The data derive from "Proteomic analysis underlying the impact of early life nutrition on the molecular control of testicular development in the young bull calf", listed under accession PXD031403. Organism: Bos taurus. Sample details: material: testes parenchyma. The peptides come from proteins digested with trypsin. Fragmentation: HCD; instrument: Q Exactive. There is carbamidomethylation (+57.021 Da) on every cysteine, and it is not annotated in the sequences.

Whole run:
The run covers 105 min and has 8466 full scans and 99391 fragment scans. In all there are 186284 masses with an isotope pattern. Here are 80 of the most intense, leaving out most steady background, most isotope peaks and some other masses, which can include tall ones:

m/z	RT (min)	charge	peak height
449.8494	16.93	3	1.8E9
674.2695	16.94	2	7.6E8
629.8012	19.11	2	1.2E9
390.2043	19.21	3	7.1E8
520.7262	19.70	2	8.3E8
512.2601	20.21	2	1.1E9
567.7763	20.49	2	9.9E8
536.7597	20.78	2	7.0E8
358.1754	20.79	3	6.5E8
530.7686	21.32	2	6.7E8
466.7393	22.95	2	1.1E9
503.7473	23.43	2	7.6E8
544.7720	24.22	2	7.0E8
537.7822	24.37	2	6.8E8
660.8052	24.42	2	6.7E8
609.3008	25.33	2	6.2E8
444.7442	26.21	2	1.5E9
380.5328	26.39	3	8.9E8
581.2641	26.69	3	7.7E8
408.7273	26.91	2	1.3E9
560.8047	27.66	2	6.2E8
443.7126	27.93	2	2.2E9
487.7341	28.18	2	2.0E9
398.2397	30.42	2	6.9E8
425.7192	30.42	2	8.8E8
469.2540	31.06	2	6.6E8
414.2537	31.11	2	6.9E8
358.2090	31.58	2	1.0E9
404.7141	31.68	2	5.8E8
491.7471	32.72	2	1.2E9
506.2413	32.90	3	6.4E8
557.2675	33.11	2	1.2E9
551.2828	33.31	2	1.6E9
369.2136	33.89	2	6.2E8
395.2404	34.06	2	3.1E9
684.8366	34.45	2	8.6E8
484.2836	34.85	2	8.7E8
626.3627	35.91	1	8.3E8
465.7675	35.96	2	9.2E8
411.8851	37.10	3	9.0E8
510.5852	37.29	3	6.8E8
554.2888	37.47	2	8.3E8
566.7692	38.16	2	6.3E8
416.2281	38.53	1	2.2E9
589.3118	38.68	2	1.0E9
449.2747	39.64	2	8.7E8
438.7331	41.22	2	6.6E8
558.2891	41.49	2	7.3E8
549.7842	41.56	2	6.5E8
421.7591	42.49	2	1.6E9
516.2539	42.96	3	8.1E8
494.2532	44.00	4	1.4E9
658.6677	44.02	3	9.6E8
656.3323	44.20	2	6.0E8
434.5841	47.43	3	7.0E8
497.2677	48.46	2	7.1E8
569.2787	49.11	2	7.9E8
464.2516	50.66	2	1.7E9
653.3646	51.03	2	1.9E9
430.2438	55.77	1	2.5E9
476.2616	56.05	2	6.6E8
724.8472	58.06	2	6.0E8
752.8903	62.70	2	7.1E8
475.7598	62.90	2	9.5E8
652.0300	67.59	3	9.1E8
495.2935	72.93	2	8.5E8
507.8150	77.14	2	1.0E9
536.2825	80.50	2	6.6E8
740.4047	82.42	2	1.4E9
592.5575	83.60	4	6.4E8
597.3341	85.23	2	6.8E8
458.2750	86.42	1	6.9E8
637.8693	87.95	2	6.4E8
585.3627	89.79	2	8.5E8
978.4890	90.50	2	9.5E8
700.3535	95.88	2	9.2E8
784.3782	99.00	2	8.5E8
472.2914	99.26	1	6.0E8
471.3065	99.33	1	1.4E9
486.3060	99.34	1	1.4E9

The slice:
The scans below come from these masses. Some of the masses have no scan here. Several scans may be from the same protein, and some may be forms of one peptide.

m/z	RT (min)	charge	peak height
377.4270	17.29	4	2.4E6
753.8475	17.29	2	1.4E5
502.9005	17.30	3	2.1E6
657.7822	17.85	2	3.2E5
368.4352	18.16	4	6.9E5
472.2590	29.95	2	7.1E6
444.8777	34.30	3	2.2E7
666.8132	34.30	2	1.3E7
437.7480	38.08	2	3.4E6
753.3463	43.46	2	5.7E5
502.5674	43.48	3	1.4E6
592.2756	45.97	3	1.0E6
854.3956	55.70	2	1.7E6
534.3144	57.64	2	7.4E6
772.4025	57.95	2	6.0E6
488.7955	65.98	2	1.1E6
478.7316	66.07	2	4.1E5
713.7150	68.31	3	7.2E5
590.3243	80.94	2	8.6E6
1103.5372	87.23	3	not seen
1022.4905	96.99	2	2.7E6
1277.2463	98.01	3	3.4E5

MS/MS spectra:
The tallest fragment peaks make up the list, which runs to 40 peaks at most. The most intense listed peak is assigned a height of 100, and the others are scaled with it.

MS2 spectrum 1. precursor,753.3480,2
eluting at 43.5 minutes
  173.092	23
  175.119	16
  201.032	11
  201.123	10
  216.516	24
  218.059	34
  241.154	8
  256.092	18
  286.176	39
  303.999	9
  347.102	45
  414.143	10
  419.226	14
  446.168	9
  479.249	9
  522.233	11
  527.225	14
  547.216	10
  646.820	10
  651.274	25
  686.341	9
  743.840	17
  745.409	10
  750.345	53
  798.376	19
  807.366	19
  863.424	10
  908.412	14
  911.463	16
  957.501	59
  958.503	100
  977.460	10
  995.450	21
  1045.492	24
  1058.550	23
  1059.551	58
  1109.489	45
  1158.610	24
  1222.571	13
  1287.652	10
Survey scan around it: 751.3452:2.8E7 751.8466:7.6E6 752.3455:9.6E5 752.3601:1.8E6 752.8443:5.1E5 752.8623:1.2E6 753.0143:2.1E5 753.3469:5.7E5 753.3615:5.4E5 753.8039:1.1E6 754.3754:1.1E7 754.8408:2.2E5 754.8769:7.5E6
Likeliest peptide: ESTNYIEEHIDR
Est. probability: 0.90
Peak labels:
m/z 175.12: y1
m/z 798.38: y6
m/z 911.46: y7
Likely interfering peptide: GCEVTPDVNISGQK (2+), giving b2 218.06, b3 347.10, y4 419.23, b4 446.17, b5 547.22, y9 957.50, y10 1058.55

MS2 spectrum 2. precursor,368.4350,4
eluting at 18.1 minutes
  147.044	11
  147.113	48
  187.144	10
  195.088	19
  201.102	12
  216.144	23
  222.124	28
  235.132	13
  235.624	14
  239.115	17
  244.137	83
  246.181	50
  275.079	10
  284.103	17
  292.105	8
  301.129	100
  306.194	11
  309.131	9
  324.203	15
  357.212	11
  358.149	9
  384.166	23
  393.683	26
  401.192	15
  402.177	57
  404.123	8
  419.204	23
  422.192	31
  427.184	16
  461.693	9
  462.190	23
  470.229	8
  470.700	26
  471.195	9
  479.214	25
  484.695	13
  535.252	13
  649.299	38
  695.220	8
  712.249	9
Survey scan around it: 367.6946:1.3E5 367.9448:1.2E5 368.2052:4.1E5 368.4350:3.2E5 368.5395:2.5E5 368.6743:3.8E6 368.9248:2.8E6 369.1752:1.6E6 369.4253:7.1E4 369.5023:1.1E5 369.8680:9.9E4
Likeliest peptide: TDRTEEHLTPGSK
Est. probability: 0.60
Other candidates: anything else [0.40]
Peak labels:
m/z 147.11: y1
m/z 358.15: b6-17^2+

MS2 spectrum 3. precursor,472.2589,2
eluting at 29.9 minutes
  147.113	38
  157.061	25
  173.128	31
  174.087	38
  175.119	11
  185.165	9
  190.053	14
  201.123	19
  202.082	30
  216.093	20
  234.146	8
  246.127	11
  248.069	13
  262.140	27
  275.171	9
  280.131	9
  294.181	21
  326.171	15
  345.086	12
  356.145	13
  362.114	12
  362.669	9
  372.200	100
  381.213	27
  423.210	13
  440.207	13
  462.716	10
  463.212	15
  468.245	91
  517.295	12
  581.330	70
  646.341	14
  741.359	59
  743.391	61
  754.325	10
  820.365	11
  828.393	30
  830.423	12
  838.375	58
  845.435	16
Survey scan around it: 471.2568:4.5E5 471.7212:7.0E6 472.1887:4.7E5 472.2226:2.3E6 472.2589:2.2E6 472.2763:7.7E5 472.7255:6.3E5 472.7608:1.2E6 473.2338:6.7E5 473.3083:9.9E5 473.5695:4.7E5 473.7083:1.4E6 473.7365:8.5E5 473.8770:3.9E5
Likeliest peptide: LSPEEIQK
Est. probability: 0.99
Peak labels:
m/z 147.11: y1
m/z 275.17: y2
m/z 517.30: y4
m/z 646.34: y5
m/z 743.39: y6
m/z 372.20: y6^2+
m/z 830.42: y7
m/z 201.12: b2
m/z 173.13: a2
m/z 356.15: int. PEE
Likely interfering peptide: NSCISSFK (2+), giving b2 202.08, y2 294.18, b3 362.11, y3 381.21, y4 468.25, y5 581.33, y6 741.36, y7 828.39

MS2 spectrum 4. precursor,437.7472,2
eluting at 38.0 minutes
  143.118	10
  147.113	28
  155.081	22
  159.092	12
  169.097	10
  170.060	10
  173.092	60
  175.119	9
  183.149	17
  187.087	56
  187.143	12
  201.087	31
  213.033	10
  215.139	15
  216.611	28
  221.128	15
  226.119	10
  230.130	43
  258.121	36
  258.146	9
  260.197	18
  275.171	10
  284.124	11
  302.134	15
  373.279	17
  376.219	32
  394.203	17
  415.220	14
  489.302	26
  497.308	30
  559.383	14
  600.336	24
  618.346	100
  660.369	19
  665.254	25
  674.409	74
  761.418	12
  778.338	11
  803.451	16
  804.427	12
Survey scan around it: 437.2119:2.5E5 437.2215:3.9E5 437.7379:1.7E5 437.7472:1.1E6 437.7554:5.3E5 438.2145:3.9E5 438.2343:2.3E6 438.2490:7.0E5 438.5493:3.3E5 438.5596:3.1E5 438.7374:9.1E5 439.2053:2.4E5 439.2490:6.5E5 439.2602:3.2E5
Likeliest peptide: AEDSVLLK
Est. probability: 0.99
Peak labels:
m/z 147.11: y1
m/z 260.20: y2
m/z 373.28: y3
m/z 559.38: y5
m/z 674.41: y6
m/z 803.45: y7
m/z 201.09: b2
m/z 173.09: a2
m/z 284.12: int. DSV-18
m/z 302.13: int. DSV
m/z 415.22: int. DSVL
Likely interfering peptide: AWEITQK (2+), giving y2 275.17, y3 376.22, y4 489.30, y5 618.35, y6 804.43

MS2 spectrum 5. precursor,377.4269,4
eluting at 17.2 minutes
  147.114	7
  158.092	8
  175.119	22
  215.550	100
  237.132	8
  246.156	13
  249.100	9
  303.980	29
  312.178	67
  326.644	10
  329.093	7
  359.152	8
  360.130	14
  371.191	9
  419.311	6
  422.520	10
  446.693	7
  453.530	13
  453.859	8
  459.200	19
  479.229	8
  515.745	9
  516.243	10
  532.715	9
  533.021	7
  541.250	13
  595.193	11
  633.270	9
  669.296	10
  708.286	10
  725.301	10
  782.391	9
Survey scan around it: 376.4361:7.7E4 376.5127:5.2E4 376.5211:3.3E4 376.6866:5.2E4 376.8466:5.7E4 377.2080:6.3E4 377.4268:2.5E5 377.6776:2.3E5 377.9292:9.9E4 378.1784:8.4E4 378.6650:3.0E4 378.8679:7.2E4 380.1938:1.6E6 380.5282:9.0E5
Likeliest peptide: IQGCEHLQNDHR
Est. probability: 0.99
Peak labels:
m/z 175.12: y1
m/z 312.18: y2
m/z 541.25: y4
m/z 669.30: y5
m/z 782.39: y6
m/z 633.27: y10^2+
m/z 422.52: y10^3+
m/z 459.20: b4
m/z 725.30: b6
m/z 158.09: y1-17
m/z 326.64: y5-17^2+
m/z 515.75: y8-18^2+
m/z 516.24: y8-17^2+
m/z 708.29: b6-17

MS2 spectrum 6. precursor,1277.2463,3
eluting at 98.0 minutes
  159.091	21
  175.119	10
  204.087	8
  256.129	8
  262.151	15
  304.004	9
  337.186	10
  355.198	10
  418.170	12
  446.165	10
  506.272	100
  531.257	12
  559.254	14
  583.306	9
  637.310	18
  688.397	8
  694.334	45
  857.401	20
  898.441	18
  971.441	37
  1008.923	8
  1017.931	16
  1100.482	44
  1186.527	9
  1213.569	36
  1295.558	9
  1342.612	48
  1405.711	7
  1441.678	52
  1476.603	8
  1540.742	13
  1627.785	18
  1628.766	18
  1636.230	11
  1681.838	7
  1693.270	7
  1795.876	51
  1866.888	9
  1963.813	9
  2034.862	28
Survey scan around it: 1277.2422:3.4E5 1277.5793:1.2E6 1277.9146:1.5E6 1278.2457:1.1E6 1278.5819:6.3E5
Likeliest peptide: GSDWLGDQDAIHYM[+15.9949]TEQAPASVVELENYGMPFSR
Est. probability: 0.99
Peak labels:
m/z 175.12: y1
m/z 262.15: y2
m/z 506.27: y4
m/z 637.31: y5
m/z 694.33: y6
m/z 857.40: y7
m/z 971.44: y8
m/z 1100.48: y9
m/z 1213.57: y10
m/z 1342.61: y11
m/z 1441.68: y12
m/z 1540.74: y13
m/z 1627.79: y14
m/z 1795.88: y16
m/z 898.44: y16^2+
m/z 1866.89: y17
m/z 1186.53: y21^2+
m/z 1636.23: y29^2+
m/z 446.17: b4
m/z 559.25: b5
m/z 1295.56: b12
m/z 1963.81: b17
m/z 2034.86: b18
m/z 1017.93: b18^2+
m/z 1008.92: b18-18^2+
m/z 418.17: a4
m/z 531.26: a5
m/z 256.13: int. PAS
m/z 355.20: int. PASV
m/z 583.31: int. PASVVE
m/z 159.09: imm(W)

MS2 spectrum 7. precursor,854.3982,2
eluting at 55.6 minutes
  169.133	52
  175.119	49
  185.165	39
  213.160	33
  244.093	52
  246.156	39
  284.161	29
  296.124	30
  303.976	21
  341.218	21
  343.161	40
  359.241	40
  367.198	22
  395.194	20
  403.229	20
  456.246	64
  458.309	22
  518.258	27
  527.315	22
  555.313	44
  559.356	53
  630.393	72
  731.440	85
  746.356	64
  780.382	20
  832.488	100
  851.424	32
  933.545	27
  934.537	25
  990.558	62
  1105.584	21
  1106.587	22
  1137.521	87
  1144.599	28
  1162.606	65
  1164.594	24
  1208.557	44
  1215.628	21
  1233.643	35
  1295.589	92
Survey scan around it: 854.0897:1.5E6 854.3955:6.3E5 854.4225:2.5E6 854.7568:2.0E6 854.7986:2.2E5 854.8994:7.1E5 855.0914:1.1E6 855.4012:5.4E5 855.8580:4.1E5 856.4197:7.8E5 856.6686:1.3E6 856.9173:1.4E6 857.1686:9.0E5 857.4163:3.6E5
Likeliest peptide: ESPVSAGNDAYVDLDR
Est. probability: 0.99
Peak labels:
m/z 175.12: y1
m/z 403.23: y3
m/z 518.26: y4
m/z 780.38: y6
m/z 851.42: y7
m/z 1137.52: y10
m/z 1208.56: y11
m/z 1295.59: y12
m/z 746.36: y14^2+
m/z 296.12: b3-18
m/z 395.19: b4-18
m/z 284.16: int. SPV

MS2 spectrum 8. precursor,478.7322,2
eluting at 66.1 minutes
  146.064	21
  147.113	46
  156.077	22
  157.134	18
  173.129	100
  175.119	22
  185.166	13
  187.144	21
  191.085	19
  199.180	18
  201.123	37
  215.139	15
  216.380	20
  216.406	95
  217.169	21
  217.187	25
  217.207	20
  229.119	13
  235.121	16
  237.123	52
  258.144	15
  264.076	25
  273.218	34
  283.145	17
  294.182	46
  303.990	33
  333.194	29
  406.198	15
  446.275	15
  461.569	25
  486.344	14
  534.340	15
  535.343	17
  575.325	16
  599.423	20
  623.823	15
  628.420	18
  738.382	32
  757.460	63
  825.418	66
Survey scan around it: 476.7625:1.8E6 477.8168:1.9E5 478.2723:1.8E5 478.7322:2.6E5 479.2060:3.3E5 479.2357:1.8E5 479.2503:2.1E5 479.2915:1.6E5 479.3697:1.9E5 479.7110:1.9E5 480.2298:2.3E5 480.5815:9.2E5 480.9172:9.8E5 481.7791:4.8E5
Likeliest peptide: MSYELWK
Est. probability: 0.99
Peak labels:
m/z 147.11: y1
m/z 333.19: y2
m/z 446.28: y3
m/z 575.33: y4
m/z 738.38: y5
m/z 825.42: y6
m/z 191.09: a2

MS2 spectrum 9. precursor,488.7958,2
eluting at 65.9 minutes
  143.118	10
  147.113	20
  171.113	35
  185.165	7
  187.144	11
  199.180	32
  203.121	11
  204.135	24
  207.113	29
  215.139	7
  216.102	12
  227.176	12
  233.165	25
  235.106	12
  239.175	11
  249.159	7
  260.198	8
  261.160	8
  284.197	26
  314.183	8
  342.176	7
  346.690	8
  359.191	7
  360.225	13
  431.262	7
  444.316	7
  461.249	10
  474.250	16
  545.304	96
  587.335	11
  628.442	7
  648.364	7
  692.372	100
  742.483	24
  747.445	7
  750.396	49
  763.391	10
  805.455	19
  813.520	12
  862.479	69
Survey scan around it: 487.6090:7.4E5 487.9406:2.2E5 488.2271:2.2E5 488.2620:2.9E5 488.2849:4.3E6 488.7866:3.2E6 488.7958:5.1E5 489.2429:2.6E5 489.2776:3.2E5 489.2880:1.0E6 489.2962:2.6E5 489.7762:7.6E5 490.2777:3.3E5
Likeliest peptide: YANALLAIK
Est. probability: 0.90
Peak labels:
m/z 147.11: y1
m/z 260.20: y2
m/z 444.32: y4
m/z 628.44: y6
m/z 742.48: y7
m/z 813.52: y8
m/z 235.11: b2
m/z 207.11: a2

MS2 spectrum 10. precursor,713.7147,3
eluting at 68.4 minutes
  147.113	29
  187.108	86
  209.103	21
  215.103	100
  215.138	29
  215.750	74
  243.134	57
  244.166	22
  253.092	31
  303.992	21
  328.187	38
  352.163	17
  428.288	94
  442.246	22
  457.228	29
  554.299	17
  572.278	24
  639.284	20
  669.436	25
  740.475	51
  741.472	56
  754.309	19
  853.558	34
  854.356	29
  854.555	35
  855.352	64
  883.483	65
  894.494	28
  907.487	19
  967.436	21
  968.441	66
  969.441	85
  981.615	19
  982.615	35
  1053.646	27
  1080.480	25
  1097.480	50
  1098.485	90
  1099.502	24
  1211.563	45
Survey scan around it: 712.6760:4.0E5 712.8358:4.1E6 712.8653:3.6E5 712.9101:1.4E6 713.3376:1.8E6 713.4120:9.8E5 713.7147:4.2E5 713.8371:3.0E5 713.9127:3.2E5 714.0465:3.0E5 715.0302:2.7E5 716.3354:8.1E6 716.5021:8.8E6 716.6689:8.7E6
Likeliest peptide: DHVYLQLHHLPPAQLAMR
Est. probability: 0.60
Other candidates: anything else [0.40]
Peak labels:
m/z 883.48: y8
m/z 442.25: y8^2+
m/z 894.49: y15^2+
m/z 253.09: b2
m/z 352.16: b3

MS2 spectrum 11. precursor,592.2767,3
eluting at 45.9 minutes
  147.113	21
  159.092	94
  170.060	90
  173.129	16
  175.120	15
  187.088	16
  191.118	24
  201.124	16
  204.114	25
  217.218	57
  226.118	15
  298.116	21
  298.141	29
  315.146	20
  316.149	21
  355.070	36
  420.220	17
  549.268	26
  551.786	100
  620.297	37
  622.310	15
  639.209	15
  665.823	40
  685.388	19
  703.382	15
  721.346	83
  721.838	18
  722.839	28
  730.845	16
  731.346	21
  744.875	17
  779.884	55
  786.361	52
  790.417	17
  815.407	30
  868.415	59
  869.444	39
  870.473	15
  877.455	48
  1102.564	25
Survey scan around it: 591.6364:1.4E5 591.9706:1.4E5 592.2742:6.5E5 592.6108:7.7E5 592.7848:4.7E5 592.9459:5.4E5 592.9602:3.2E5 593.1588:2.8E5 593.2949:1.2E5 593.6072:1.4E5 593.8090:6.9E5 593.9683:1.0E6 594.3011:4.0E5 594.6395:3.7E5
Likeliest peptide: WQQDDPQSSWDRVK
Est. probability: 0.90
Peak labels:
m/z 147.11: y1
m/z 790.42: y6
m/z 877.46: y7
m/z 1102.56: y9
m/z 551.79: y9^2+
m/z 730.85: y12^2+
m/z 315.15: b2
m/z 721.84: y12-18^2+
m/z 786.36: y13-17^2+
m/z 298.12: b2-17
m/z 159.09: imm(W)
m/z 731.35: y12^2+ isotope

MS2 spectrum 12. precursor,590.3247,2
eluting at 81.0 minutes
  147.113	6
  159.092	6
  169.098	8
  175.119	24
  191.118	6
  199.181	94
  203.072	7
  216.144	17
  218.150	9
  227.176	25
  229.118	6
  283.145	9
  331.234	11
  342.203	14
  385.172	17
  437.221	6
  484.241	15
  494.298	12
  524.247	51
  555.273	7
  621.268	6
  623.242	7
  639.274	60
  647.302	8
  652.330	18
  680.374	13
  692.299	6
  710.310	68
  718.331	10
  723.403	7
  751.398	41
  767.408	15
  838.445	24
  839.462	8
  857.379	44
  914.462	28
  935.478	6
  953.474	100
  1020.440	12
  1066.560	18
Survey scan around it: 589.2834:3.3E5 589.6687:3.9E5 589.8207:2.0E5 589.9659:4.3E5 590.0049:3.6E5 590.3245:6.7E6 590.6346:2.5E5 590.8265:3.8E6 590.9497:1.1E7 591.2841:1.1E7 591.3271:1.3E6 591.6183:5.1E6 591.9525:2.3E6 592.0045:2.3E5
Likeliest peptide: LLDASWYLAK
Est. probability: 0.99
Peak labels:
m/z 147.11: y1
m/z 218.15: y2
m/z 331.23: y3
m/z 494.30: y4
m/z 680.37: y5
m/z 767.41: y6
m/z 838.45: y7
m/z 953.47: y8
m/z 1066.56: y9
m/z 227.18: b2
m/z 342.20: b3
m/z 199.18: a2
m/z 229.12: int. LD
m/z 159.09: imm(W)
Likely interfering peptide: APVPTGEVYFADSFDR (3+), giving b2 169.10, y1 175.12, y4 524.25, y5 639.27, b7 652.33, y6 710.31, b8 751.40, y7 857.38, b9 914.46, y8 1020.44

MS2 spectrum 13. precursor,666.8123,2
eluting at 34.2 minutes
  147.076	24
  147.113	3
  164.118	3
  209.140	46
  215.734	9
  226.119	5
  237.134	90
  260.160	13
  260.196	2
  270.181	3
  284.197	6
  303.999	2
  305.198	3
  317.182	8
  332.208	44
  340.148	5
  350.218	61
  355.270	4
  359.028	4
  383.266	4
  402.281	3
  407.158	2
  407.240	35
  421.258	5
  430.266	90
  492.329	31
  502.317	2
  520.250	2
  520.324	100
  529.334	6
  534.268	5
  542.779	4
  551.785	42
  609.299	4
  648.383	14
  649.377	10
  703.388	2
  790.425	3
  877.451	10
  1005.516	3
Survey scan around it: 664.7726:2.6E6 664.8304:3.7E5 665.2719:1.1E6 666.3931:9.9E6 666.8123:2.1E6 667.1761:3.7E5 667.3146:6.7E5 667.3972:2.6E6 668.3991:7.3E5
Relative to scan 11, the neutral mass is about 442.20 Da lighter. Recurring here: that scan's y1, y6, y7 and y9^2+.
Likeliest peptide: DDPQSSWDRVK
Est. probability: 0.90
Peak labels:
m/z 147.11: y1
m/z 402.28: y3
m/z 703.39: y5
m/z 790.43: y6
m/z 877.45: y7
m/z 1005.52: y8
m/z 551.79: y9^2+
m/z 609.30: y10^2+
m/z 542.78: y9-18^2+

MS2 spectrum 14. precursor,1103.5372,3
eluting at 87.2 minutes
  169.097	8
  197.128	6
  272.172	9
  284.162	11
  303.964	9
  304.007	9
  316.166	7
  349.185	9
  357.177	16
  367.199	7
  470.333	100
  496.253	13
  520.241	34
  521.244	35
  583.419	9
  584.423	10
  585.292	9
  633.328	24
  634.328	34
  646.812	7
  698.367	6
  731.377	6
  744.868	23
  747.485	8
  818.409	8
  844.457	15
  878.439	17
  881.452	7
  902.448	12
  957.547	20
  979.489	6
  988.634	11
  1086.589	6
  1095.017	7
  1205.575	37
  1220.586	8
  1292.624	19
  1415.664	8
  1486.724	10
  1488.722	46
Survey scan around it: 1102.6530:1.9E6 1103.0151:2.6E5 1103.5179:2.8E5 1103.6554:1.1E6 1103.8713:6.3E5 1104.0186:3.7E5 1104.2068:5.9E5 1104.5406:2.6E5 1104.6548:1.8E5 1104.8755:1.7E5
Likeliest peptide: IFSPTNSGSESISPTPAFPVSPETPYGTTSPR
Est. probability: 0.90
Peak labels:
m/z 272.17: y2
m/z 878.44: y8
m/z 979.49: y9
m/z 1205.58: y11
m/z 1292.62: y12
m/z 646.81: y12^2+
m/z 1488.72: y14
m/z 744.87: y14^2+
m/z 818.41: y15^2+
m/z 902.45: y17^2+
m/z 1220.59: b12
m/z 284.16: int. PVS
m/z 316.17: int. PAF
m/z 367.20: int. PTPA
m/z 520.24: int. PYGTT

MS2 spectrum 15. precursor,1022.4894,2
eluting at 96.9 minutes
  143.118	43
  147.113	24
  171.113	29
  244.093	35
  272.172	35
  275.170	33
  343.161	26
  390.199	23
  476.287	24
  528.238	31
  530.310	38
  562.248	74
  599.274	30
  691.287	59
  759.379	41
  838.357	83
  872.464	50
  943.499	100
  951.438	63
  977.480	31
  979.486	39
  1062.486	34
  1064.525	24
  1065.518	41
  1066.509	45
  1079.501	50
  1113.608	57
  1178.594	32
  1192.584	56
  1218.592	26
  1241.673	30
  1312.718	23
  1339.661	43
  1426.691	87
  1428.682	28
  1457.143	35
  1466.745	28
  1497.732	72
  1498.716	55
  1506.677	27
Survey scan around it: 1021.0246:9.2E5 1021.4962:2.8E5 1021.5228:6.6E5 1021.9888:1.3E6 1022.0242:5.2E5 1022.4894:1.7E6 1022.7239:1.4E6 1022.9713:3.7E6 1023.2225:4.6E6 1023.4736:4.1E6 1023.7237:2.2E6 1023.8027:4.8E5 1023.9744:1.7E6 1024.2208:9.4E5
Likeliest peptide: none found

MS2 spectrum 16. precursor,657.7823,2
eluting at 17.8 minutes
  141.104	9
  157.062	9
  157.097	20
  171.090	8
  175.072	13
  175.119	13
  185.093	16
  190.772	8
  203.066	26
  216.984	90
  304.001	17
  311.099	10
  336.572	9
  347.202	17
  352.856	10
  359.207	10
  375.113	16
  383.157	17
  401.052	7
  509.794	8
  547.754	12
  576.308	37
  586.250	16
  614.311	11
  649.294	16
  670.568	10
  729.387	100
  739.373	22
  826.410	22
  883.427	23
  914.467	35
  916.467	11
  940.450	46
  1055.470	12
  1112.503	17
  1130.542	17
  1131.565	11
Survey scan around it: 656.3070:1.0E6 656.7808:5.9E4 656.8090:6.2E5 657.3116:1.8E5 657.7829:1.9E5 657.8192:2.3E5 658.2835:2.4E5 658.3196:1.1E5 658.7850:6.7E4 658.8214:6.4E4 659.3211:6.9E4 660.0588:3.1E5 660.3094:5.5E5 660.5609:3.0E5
Likeliest peptide: SDGDGGSYTQTAR
Est. probability: 0.99
Peak labels:
m/z 175.12: y1
m/z 347.20: y3
m/z 576.31: y5
m/z 739.37: y6
m/z 826.41: y7
m/z 883.43: y8
m/z 940.45: y9
m/z 1055.47: y10
m/z 1112.50: y11
m/z 203.07: b2
m/z 375.11: b4
m/z 547.75: y11-18^2+
m/z 175.07: a2
Likely interfering peptide: SPSEGQPATTSPR (2+), giving b2 185.09, y3 359.21, b6 586.25, y7 729.39, y9 914.47, y11 1130.54

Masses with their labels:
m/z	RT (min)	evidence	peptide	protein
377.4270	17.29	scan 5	IQGCEHLQNDHR	TNS3
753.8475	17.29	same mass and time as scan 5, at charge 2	IQGCEHLQNDHR	TNS3
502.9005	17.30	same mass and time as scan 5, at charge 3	IQGCEHLQNDHR	TNS3
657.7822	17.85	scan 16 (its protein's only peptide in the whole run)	SDGDGGSYTQTAR	Uncharacterized protein MGC126945 (Q3T0W2) (rests on one peptide)
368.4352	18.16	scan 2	TDRTEEHLTPGSK (uncertain)	TNS3, if the peptide is right
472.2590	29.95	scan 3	LSPEEIQK	PAM16
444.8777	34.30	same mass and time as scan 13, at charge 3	DDPQSSWDRVK	APOA1
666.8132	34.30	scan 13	DDPQSSWDRVK	APOA1
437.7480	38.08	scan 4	AEDSVLLK	HOOK3
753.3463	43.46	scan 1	ESTNYIEEHIDR	VPS33B
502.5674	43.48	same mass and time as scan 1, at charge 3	ESTNYIEEHIDR	VPS33B
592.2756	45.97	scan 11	WQQDDPQSSWDRVK	APOA1
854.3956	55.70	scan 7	ESPVSAGNDAYVDLDR	HOOK3
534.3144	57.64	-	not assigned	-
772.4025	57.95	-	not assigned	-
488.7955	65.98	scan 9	YANALLAIK	IQGAP2
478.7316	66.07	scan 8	MSYELWK	VPS33B
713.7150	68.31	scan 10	DHVYLQLHHLPPAQLAMR (uncertain)	SDHA, if the peptide is right
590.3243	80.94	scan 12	LLDASWYLAK	MPST
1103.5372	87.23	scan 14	IFSPTNSGSESISPTPAFPVSPETPYGTTSPR	TNS3
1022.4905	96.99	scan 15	not assigned	-
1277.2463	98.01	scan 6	GSDWLGDQDAIHYM[+15.9949]TEQAPASVVELENYGMPFSR	SDHA

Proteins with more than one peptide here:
- Scans 1 and 8: 2 peptides of Vacuolar protein sorting-associated protein 33B (VPS33B, Q2HJ18). These scans cover residues 202-208 and 378-389 of its 617 residues.
- Scans 4 and 7: 2 peptides of Hook microtubule tethering protein 3 (HOOK3, A0A3Q1LF92). These scans cover residues 161-176 and 538-545 of its 725 residues.
- Scans 5 and 14: 2 peptides of Tensin 3 (TNS3, A0A3Q1MGZ2). These scans cover residues 536-547 and 1064-1095 of its 1668 residues. Scan 2 may belong here too.
- Scans 11 and 13: 2 peptides of Apolipoprotein A-I (APOA1, P15497). These scans cover residues 22-35 of its 265 residues.